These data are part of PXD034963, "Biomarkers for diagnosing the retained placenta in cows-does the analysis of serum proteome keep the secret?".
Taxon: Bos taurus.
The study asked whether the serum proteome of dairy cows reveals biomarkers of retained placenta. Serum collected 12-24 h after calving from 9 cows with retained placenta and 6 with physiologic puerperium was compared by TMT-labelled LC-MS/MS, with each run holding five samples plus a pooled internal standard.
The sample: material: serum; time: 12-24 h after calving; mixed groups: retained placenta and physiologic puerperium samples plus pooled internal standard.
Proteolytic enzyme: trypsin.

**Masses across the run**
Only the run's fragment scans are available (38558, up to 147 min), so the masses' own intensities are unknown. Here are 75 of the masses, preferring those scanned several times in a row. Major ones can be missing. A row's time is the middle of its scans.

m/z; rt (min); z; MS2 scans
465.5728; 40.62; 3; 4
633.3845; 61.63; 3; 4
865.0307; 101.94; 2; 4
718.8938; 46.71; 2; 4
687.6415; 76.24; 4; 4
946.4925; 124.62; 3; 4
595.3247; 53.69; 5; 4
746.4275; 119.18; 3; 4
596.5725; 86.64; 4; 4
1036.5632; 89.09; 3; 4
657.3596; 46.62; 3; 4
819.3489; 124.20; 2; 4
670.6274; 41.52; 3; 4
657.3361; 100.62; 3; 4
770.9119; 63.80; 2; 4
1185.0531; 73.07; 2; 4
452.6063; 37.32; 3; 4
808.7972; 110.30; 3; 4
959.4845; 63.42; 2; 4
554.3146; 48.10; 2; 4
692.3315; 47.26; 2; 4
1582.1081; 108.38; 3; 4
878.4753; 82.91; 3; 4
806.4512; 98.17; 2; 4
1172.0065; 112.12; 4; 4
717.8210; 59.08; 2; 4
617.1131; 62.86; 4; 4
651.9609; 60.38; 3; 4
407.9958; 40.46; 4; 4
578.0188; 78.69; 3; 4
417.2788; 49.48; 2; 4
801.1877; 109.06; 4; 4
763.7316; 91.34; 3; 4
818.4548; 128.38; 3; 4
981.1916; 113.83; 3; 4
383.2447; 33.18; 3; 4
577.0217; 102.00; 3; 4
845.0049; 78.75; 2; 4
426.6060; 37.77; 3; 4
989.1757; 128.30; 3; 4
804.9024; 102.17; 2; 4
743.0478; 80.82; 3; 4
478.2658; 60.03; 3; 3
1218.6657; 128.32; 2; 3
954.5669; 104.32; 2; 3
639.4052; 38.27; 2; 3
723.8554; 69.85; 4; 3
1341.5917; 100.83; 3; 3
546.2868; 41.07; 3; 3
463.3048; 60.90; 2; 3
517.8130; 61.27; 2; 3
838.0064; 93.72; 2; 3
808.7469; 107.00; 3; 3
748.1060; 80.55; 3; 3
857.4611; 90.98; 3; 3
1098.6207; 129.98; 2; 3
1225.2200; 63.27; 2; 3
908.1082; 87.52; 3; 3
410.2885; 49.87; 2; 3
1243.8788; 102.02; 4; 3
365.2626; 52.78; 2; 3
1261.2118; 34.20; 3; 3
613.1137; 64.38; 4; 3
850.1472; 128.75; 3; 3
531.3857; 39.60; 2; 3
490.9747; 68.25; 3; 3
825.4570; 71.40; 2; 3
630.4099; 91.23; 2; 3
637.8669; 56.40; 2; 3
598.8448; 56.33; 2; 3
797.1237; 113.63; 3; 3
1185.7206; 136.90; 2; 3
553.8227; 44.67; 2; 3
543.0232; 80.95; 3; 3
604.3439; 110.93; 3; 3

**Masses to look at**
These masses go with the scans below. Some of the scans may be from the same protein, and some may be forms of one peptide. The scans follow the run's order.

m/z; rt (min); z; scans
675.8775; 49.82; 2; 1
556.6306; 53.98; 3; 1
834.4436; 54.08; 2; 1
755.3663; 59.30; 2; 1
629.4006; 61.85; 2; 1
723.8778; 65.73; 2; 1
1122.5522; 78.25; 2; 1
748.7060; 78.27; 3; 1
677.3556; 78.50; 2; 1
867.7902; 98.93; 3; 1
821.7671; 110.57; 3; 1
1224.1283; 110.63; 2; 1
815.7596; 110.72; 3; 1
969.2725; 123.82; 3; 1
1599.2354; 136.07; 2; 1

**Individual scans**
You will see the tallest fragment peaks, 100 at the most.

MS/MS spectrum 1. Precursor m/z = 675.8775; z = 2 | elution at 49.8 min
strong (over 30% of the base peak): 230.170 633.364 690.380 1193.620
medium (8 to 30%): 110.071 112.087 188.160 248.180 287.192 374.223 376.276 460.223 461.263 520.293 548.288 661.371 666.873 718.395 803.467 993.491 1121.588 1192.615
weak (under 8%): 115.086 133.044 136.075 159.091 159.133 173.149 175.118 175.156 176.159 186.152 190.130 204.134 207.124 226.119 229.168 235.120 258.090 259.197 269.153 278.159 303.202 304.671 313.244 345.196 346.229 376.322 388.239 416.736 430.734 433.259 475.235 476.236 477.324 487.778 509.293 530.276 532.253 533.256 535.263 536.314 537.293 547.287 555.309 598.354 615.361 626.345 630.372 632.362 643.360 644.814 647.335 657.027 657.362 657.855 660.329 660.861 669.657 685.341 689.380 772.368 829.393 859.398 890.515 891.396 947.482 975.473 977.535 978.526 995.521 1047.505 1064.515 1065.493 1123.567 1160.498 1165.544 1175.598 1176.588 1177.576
Assignments: 133.044 [imm C(cam)] | 230.170 [intact tag] | 259.197 [a1] | 287.192 [b1] | 346.229 [a2] | 374.223 [b2] | 376.276 [y1] | 433.259 [a3] | 461.263 [b3] | 520.293 [a4] | 530.276 [b4-18] | 536.314 [y2] | 548.288 [b4] | 633.364 [y3] | 643.360 [b5-18] | 661.371 [b5] | 666.873 [parent-18^2] | 690.380 [y4] | 718.395 [b6] | 803.467 [y5] | 947.482 [a8] | 975.473 [b8] | 977.535 [y7]
Best hit: [+229.1629]-GSSSLGPC[+57.0215]K[+229.1629] [near certain]
Source protein: Complement C8 alpha chain (C8A, F1MX87)

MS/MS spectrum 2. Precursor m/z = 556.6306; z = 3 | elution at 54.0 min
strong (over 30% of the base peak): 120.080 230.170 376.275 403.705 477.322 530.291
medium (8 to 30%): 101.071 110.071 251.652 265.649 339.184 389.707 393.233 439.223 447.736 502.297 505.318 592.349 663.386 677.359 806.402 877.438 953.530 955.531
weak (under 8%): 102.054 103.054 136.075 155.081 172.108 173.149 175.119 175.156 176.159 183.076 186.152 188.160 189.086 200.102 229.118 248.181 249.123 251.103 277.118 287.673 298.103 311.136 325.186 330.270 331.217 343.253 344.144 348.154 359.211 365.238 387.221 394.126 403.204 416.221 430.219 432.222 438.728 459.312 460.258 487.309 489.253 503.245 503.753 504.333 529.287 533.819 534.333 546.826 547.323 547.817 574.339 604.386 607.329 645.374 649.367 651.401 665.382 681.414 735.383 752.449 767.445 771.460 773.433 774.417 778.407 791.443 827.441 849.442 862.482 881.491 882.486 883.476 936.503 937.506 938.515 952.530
Assignments: 101.071 [imm Q] | 102.054 [imm E] | 110.071 [imm H] | 120.080 [imm F] | 136.075 [imm Y] | 172.108 [int(AQ-28)] | 200.102 [int(AQ)] | 230.170 [intact tag] | 249.123 [int(FE-28)] | 265.649 [b2^2] | 277.118 [int(FE)] | 287.673 [y3-18^2] | 339.184 [b3^2] | 348.154 [int(FEA)] | 365.238 [a1] | 376.275 [y1] | 387.221 [y5-18^2] | 393.233 [b1] | 403.705 [b4^2] | 430.219 [b5-18^2] | 439.223 [b5^2] | 459.312 [y2-18] | 477.322 [y2] | 502.297 [a2] | 530.291 [b2] | 574.339 [y3-18] | 592.349 [y3] | 645.374 [y4-18] | 649.367 [a3] | 663.386 [y4] | 677.359 [b3] | 773.433 [y5-18] | 774.417 [y5-17] | 778.407 [a4] | 791.443 [y5] | 806.402 [b4] | 849.442 [a5] | 862.482 [y6] | 877.438 [b5]
Best hit: [+229.1629]-YHFEAQADTK[+229.1629] [near certain]
Source protein: Complement C8 alpha chain (C8A, F1MX87)

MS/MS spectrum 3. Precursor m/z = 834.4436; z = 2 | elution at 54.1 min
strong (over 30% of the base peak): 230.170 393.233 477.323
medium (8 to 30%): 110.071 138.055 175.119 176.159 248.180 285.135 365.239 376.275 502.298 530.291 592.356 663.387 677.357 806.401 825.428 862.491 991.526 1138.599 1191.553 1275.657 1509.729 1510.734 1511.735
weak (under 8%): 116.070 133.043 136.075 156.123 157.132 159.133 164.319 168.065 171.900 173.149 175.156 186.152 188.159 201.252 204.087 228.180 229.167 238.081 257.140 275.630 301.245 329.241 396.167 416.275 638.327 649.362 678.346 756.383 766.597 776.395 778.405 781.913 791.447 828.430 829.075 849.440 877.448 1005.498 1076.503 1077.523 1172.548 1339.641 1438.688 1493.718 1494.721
Same neutral mass as scan 2, in a different charge state and at about the same time. The peaks in common include that scan's b4, b5, y1, y2, y3, y4, y5 and y6.
Assignments: 110.071 [imm H] | 136.075 [imm Y] | 230.170 [intact tag] | 257.140 [int(HF-28)] | 285.135 [int(HF)] | 365.239 [a1] | 376.275 [y1] | 393.233 [b1] | 477.323 [y2] | 502.298 [a2] | 530.291 [b2] | 592.356 [y3] | 638.327 [y9^2] | 649.362 [a3] | 663.387 [y4] | 677.357 [b3] | 778.405 [a4] | 791.447 [y5] | 806.401 [b4] | 825.428 [parent-18^2] | 849.440 [a5] | 862.491 [y6] | 877.448 [b5] | 991.526 [y7] | 1005.498 [b6] | 1138.599 [y8] | 1191.553 [b8] | 1275.657 [y9]
Best hit: [+229.1629]-YHFEAQADTK[+229.1629] [near certain]
Source protein: Complement C8 alpha chain (C8A, F1MX87)

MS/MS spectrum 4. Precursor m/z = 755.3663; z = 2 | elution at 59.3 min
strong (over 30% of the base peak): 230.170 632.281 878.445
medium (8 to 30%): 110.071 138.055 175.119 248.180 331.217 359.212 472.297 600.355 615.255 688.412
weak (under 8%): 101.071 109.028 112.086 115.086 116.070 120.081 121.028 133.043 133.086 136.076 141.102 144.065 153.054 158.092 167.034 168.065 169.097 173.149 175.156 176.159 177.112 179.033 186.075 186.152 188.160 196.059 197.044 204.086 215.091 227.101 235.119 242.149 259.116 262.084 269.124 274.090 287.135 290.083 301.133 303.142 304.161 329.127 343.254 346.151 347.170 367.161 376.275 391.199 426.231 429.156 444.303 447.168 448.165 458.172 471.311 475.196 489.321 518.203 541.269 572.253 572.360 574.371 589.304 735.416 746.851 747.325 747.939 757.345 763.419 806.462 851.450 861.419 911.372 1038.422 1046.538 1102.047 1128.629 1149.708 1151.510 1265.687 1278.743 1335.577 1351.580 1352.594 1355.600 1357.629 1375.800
Assignments: 101.071 [imm Q] | 112.086 [imm R-17] | 133.043 [imm C(cam)] | 136.076 [imm Y] | 141.102 [int(PA-28)] | 158.092 [y1-17] | 169.097 [int(PA)] | 175.119 [y1] | 230.170 [intact tag] | 242.149 [int(LQ)] | 262.084 [int(C[+57.0215]E-28)] | 287.135 [y2-17] | 290.083 [int(C[+57.0215]E)] | 304.161 [y2] | 329.127 [int(PAC[+57.0215])] | 331.217 [a1] | 359.212 [b1] | 444.303 [a2] | 447.168 [y3-17] | 458.172 [int(PAC[+57.0215]E)] | 472.297 [b2] | 518.203 [y4-17] | 572.360 [a3] | 600.355 [b3] | 615.255 [y5-17] | 632.281 [y5] | 746.851 [parent-17^2] | 763.419 [b4] | 861.419 [b5-17] | 878.445 [b5] | 1038.422 [y8] | 1046.538 [b7] | 1151.510 [y9]
Best hit: [+229.1629]-ELQYDPAC[+57.0215]ER [near certain]
Source protein: Complement C8 alpha chain (C8A, F1MX87)

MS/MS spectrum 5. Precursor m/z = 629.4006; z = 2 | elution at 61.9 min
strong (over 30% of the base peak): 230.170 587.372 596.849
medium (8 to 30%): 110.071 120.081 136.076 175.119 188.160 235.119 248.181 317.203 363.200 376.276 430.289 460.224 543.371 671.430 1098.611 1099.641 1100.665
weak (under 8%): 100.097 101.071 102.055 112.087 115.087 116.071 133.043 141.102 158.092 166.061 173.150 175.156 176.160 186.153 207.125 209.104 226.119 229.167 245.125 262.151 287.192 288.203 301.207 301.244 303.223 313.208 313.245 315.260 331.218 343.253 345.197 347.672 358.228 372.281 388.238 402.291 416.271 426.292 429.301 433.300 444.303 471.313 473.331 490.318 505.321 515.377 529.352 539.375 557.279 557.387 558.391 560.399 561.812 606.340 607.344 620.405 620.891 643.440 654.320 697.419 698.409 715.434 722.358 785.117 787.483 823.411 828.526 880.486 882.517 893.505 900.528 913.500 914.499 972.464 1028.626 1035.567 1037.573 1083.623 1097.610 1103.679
Assignments: 101.071 [imm Q] | 230.170 [intact tag] | 317.203 [b1] | 376.276 [y1] | 402.291 [a2] | 430.289 [b2] | 490.318 [y2] | 515.377 [a3] | 543.371 [b3] | 587.372 [y3] | 620.891 [parent-17^2] | 643.440 [a4] | 671.430 [b4] | 697.419 [y4-18] | 698.409 [y4-17] | 715.434 [y4] | 882.517 [b6]
Best hit: [+229.1629]-SLLQPNK[+229.1629] [near certain]
Source protein: Complement C8 alpha chain (C8A, F1MX87)

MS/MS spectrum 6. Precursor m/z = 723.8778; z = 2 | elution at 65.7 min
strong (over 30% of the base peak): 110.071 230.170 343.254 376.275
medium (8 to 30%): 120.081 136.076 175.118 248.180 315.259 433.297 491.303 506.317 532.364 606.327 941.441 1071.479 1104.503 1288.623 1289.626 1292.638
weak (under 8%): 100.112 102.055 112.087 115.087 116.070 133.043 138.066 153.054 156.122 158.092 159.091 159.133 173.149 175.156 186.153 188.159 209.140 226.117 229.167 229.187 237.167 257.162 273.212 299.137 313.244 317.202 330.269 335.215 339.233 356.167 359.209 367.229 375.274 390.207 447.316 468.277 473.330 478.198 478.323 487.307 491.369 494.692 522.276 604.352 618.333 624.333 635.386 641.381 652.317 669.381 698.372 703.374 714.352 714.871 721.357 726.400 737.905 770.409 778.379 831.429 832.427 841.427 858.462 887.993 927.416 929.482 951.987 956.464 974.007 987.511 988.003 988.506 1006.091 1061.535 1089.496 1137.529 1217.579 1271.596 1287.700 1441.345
Assignments: 136.076 [imm Y] | 230.170 [intact tag] | 315.259 [a1] | 343.254 [b1] | 376.275 [y1] | 478.323 [a2] | 491.303 [y2] | 506.317 [b2] | 606.327 [y3] | 641.381 [a3] | 669.381 [b3] | 714.871 [parent-18^2] | 721.357 [y4] | 726.400 [b4] | 778.379 [y5] | 841.427 [b5] | 941.441 [y6] | 956.464 [b6] | 1071.479 [b7] | 1104.503 [y7]
Best hit: [+229.1629]-LYYGDDDK[+229.1629] [near certain]
Source protein: Complement C8 alpha chain (C8A, F1MX87)

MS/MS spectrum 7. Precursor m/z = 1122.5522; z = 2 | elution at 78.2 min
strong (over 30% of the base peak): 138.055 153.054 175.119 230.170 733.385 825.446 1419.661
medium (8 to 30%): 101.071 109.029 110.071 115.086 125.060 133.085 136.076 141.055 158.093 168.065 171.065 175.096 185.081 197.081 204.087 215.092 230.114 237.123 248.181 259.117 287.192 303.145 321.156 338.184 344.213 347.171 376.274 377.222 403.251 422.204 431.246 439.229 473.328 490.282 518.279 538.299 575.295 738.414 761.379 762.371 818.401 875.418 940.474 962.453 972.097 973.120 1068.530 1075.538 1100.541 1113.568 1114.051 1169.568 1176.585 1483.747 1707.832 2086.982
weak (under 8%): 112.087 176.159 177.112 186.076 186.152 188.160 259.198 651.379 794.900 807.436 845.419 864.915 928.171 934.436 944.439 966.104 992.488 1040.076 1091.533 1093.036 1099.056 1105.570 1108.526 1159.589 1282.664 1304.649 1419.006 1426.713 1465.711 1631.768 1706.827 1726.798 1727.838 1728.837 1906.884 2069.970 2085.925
Assignments: 101.071 [imm Q] | 112.087 [imm R-17] | 136.076 [imm Y] | 158.093 [y1-17] | 175.119 [y1] | 230.114 [int(TQ)] | 230.170 [intact tag] | 259.198 [a1] | 287.192 [b1] | 321.156 [y2-17] | 338.184 [y2] | 344.213 [b2] | 403.251 [a3] | 422.204 [y3-17] | 431.246 [b3] | 439.229 [y3] | 490.282 [a4] | 518.279 [b4] | 538.299 [y4] | 575.295 [b5] | 651.379 [y5] | 733.385 [a6] | 738.414 [y6] | 761.379 [b6] | 807.436 [y7-18] | 818.401 [b7] | 825.446 [y7] | 875.418 [b8] | 940.474 [y8] | 944.439 [b9-18] | 962.453 [b9] | 1068.530 [y9] | 1075.538 [b10] | 1113.568 [parent-18^2] | 1114.051 [parent-17^2] | 1169.568 [y10] | 1176.585 [b11] | 1282.664 [y11] | 1304.649 [b12] | 1419.661 [b13] | 1426.713 [y13] | 1465.711 [y14-18] | 1483.747 [y14] | 1706.827 [b16] | 1707.832 [b16 iso1]
Best hit: [+229.1629]-GGSSGWGGSLTQDSSLVTYR [very likely]
Source protein: Complement C8 alpha chain (C8A, F1MX87)

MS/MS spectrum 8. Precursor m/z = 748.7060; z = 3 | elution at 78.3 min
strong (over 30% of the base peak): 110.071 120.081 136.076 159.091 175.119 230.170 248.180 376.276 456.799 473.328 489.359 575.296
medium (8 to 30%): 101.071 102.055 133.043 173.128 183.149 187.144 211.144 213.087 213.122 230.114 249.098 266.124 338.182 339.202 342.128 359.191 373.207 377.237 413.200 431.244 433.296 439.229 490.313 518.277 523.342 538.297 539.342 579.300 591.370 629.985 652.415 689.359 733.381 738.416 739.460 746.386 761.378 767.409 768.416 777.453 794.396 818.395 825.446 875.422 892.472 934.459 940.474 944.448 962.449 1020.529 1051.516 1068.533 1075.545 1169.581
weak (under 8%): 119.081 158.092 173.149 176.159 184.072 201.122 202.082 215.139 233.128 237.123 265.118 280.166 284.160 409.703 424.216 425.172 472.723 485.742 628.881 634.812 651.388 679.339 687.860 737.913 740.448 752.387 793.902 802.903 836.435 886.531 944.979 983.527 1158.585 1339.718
Same neutral mass as scan 7, in a different charge state and at about the same time. Recurring here: that scan's y3, y4, y5, y6, y7, y8, y9 and y10.
Assignments: 101.071 [imm Q] | 136.076 [imm Y] | 158.092 [y1-17] | 159.091 [imm W] | 175.119 [y1] | 184.072 [int(GGS-18)] | 202.082 [int(GGS)] | 230.170 [intact tag] | 338.182 [y2] | 359.191 [int(GSLT)] | 431.244 [b3] | 439.229 [y3] | 518.277 [b4] | 538.297 [y4] | 575.296 [b5] | 651.388 [y5] | 733.381 [a6] | 738.416 [y6] | 761.378 [b6] | 818.395 [b7] | 825.446 [y7] | 875.422 [b8] | 934.459 [a9] | 940.474 [y8] | 944.448 [b9-18] | 962.449 [b9] | 1068.533 [y9] | 1075.545 [b10] | 1158.585 [b11-18] | 1169.581 [y10]
Best hit: [+229.1629]-GGSSGWGGSLTQDSSLVTYR [near certain]
Source protein: Complement C8 alpha chain (C8A, F1MX87)

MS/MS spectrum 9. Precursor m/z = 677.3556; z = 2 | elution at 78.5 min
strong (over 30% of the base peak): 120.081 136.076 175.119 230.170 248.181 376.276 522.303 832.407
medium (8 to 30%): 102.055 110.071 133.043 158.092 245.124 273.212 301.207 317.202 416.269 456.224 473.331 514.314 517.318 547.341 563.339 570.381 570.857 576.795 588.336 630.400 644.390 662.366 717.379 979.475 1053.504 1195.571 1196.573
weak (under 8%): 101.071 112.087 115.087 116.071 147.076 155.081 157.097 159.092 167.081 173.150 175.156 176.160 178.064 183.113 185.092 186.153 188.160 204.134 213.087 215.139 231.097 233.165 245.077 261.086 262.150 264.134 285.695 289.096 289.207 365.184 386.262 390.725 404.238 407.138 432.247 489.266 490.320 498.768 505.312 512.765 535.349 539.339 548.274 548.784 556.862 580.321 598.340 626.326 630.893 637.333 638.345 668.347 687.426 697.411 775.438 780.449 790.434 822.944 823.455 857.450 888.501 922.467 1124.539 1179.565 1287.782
Assignments: 102.055 [imm E] | 112.087 [imm R-17] | 120.081 [imm F] | 158.092 [y1-17] | 175.119 [y1] | 230.170 [intact tag] | 245.124 [y2-17] | 262.150 [y2] | 273.212 [a1] | 301.207 [b1] | 432.247 [b2] | 489.266 [b3] | 522.303 [y4] | 588.336 [b4] | 637.333 [y5] | 668.347 [parent-18^2] | 717.379 [b5] | 832.407 [b6] | 922.467 [y8] | 979.475 [b7] | 1053.504 [y9]
Best hit: [+229.1629]-AMGVEDFISR [near certain]
Source protein: Complement C8 alpha chain (C8A, F1MX87)

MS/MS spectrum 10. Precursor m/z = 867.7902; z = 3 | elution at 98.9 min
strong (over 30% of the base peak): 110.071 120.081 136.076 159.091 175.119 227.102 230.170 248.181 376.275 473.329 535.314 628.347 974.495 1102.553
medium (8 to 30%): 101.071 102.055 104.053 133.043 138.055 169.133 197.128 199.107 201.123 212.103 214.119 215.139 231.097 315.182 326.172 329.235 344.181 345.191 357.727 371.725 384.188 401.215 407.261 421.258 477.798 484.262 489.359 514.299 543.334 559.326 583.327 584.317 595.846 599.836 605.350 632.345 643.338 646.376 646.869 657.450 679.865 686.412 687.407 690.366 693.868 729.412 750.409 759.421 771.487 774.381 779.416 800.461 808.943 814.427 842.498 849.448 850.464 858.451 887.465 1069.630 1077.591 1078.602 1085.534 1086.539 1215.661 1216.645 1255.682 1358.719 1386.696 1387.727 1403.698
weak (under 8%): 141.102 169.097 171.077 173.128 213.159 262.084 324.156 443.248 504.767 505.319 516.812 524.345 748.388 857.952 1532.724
Assignments: 101.071 [imm Q] | 102.055 [imm E] | 104.053 [imm M] | 175.119 [y1] | 230.170 [intact tag] | 315.182 [b3^2] | 371.725 [b4^2] | 384.188 [y3-17] | 401.215 [y3] | 421.258 [b5^2] | 477.798 [b6^2] | 514.299 [y4] | 535.314 [b7^2] | 599.836 [b8^2] | 628.347 [b9^2] | 643.338 [y5] | 693.868 [b10^2] | 750.409 [b11^2] | 774.381 [y6] | 849.448 [b13-17^2] | 857.952 [b13^2] | 858.451 [b13^2 iso1] | 887.465 [y7] | 974.495 [y8] | 1069.630 [b7] | 1085.534 [y9-17] | 1086.539 [y9-17 iso1] | 1102.553 [y9] | 1255.682 [b9] | 1403.698 [y12]
Best hit: [+229.1629]-RENIVLDEGMLQSLMELPER [near certain]
Source protein: Complement C8 alpha chain (C8A, F1MX87)

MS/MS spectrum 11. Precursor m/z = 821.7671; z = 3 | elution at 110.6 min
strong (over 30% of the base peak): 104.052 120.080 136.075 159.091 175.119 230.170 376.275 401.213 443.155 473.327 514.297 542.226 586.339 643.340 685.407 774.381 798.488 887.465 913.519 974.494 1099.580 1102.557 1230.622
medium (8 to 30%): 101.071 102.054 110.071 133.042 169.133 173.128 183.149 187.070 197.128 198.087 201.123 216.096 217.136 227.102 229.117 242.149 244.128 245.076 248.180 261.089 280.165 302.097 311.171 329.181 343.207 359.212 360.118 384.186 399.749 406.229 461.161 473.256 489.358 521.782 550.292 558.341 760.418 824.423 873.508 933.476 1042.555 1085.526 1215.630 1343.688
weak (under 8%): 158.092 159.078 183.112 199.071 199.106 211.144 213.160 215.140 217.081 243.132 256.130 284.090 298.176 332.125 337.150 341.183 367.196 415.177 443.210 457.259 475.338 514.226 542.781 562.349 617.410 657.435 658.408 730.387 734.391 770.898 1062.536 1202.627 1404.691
Assignments: 101.071 [imm Q] | 102.054 [imm E] | 104.052 [imm M] | 158.092 [y1-17] | 159.078 [int(EG-28)] | 173.128 [int(SL-28)] | 175.119 [y1] | 183.112 [int(SL-18)] | 183.149 [int(LP-28)] | 187.070 [int(EG)] | 198.087 [int(QS-18)] | 199.106 [int(PE-28)] | 201.123 [int(SL)] | 211.144 [int(LP)] | 213.160 [int(IV)] | 215.140 [int(EL-28)] | 216.096 [int(QS)] | 217.081 [int(DE-28)] | 227.102 [int(PE)] | 229.117 [int(LD)] | 230.170 [intact tag] | 242.149 [int(LQ)] | 243.132 [int(EL)] | 245.076 [int(DE)] | 261.089 [int(ME)] | 284.090 [int(DEG-18)] | 302.097 [int(DEG)] | 311.171 [int(LQS-18)] | 329.181 [int(LQS)] | 359.212 [b1] | 384.186 [y3-17] | 401.213 [y3] | 473.256 [b2] | 514.297 [y4] | 542.781 [y9-18^2] | 558.341 [a3] | 586.339 [b3] | 643.340 [y5] | 685.407 [b4] | 774.381 [y6] | 798.488 [b5] | 887.465 [y7] | 913.519 [b6] | 974.494 [y8] | 1042.555 [b7] | 1085.526 [y9-17] | 1099.580 [b8] | 1102.557 [y9] | 1215.630 [y10]
Best hit: [+229.1629]-ENIVLDEGM[+15.9949]LQSLMELPER isolated at M+2 [very likely]
Source protein: Complement C8 alpha chain (C8A, F1MX87)

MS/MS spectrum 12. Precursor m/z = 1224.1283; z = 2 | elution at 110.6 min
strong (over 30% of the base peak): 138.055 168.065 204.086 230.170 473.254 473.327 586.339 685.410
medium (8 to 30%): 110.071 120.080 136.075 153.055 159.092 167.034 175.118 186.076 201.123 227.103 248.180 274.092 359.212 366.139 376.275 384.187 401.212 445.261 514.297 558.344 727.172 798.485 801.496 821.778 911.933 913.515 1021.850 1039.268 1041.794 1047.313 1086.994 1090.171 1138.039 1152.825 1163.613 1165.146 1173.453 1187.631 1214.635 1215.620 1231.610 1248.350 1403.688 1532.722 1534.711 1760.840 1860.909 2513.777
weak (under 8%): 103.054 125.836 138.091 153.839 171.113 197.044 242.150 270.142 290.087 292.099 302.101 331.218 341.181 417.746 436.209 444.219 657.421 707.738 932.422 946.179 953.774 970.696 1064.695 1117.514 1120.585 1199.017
Assignments: 175.118 [y1] | 230.170 [intact tag] | 331.218 [a1] | 359.212 [b1] | 384.187 [y3-17] | 401.212 [y3] | 445.261 [a2] | 473.254 [b2] | 514.297 [y4] | 558.344 [a3] | 586.339 [b3] | 685.410 [b4] | 798.485 [b5] | 913.515 [b6] | 1214.635 [parent-17^2] | 1215.620 [y10] | 1403.688 [y12] | 1532.722 [y13] | 1760.840 [y15]
Best hit: [+229.1629]-ENIVLDEGMLQSLMELPER isolated at M+2 [near certain]
Source protein: Complement C8 alpha chain (C8A, F1MX87)

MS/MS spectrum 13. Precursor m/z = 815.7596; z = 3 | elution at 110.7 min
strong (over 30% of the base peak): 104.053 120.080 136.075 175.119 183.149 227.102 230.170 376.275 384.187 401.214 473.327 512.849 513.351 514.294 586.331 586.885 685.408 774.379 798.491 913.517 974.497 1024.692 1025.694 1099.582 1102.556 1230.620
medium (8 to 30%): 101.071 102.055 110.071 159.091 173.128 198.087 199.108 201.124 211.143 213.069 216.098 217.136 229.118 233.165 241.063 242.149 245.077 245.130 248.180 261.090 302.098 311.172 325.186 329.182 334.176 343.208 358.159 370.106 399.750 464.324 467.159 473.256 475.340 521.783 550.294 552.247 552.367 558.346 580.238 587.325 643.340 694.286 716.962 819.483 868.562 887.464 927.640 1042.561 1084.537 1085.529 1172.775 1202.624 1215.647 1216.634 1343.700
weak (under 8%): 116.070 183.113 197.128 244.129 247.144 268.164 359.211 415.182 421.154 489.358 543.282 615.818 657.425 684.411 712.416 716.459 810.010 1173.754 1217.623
Against scan 10, the neutral mass is about 156.09 Da lighter. Recurring here: scan 10's y1, y3, y4, y5, y6, y7, y8 and y9. Shifted by that mass: scan 10's b9 to 1099.582 (b8 here).
Assignments: 101.071 [imm Q] | 102.055 [imm E] | 104.053 [imm M] | 173.128 [int(SL-28)] | 175.119 [y1] | 183.113 [int(SL-18)] | 183.149 [int(LP-28)] | 198.087 [int(QS-18)] | 199.108 [int(PE-28)] | 201.124 [int(SL)] | 211.143 [int(LP)] | 216.098 [int(QS)] | 217.136 [int(ML-28)] | 227.102 [int(PE)] | 229.118 [int(LD)] | 230.170 [intact tag] | 242.149 [int(LQ)] | 245.077 [int(DE)] | 245.130 [int(ML)] | 261.090 [int(ME)] | 302.098 [int(DEG)] | 311.172 [int(LQS-18)] | 329.182 [int(LQS)] | 358.159 [int(LDE)] | 359.211 [b1] | 384.187 [y3-17] | 401.214 [y3] | 415.182 [int(LDEG)] | 473.256 [b2] | 514.294 [y4] | 558.346 [a3] | 643.340 [y5] | 685.408 [b4] | 774.379 [y6] | 798.491 [b5] | 887.464 [y7] | 913.517 [b6] | 974.497 [y8] | 1042.561 [b7] | 1084.537 [y9-18] | 1085.529 [y9-17] | 1099.582 [b8] | 1102.556 [y9] | 1202.624 [a9] | 1215.647 [y10] | 1230.620 [b9] | 1343.700 [b10]
Best hit: [+229.1629]-ENIVLDEGMLQSLMELPER [near certain]
Source protein: Complement C8 alpha chain (C8A, F1MX87)

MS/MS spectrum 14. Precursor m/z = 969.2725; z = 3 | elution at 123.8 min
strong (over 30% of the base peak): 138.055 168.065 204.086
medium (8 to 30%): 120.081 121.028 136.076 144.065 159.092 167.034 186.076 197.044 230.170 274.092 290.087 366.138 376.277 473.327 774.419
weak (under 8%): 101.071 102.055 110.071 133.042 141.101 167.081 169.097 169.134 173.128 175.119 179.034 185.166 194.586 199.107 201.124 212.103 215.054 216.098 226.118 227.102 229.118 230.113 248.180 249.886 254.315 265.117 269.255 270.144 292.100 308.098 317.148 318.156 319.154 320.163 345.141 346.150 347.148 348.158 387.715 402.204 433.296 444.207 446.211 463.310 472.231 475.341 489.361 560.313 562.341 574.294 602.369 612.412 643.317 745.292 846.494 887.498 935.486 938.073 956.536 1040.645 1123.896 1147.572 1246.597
Assignments: -
Best hit: unknown

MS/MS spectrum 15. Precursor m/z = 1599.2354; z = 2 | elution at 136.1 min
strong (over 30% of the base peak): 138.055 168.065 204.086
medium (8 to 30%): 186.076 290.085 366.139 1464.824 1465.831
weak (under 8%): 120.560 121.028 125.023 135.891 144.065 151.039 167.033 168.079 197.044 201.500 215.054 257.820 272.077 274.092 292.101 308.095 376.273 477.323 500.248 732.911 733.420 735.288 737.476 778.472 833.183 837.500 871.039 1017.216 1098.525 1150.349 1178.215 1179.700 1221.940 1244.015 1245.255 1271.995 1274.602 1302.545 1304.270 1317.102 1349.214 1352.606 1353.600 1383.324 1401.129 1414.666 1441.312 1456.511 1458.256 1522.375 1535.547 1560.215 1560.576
Assignments: -
Best hit: unknown

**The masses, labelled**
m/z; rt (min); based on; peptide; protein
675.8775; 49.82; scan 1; [+229.1629]-GSSSLGPC[+57.0215]K[+229.1629]; C8A
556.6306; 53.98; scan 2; [+229.1629]-YHFEAQADTK[+229.1629]; C8A
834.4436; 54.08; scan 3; [+229.1629]-YHFEAQADTK[+229.1629]; C8A
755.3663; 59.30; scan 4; [+229.1629]-ELQYDPAC[+57.0215]ER; C8A
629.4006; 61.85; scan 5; [+229.1629]-SLLQPNK[+229.1629]; C8A
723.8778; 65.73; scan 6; [+229.1629]-LYYGDDDK[+229.1629]; C8A
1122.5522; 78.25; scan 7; [+229.1629]-GGSSGWGGSLTQDSSLVTYR; C8A
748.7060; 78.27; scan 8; [+229.1629]-GGSSGWGGSLTQDSSLVTYR; C8A
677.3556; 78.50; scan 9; [+229.1629]-AMGVEDFISR; C8A
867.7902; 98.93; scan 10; [+229.1629]-RENIVLDEGMLQSLMELPER; C8A
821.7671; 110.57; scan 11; [+229.1629]-ENIVLDEGM[+15.9949]LQSLMELPER isolated at M+2; C8A
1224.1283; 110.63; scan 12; [+229.1629]-ENIVLDEGMLQSLMELPER isolated at M+2; C8A
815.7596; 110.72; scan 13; [+229.1629]-ENIVLDEGMLQSLMELPER; C8A
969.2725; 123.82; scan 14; unlabelled; -
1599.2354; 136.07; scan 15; unlabelled; -

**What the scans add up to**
- Scans 1, 2, 3, 4, 5, 6, 7, 8, 9, 10, 11, 12 and 13: 9 peptides of Complement C8 alpha chain (C8A, F1MX87). These scans cover residues 65-71, 190-207, 218-227, 308-327, 397-405, 418-427 and 430-449 of its 589 residues.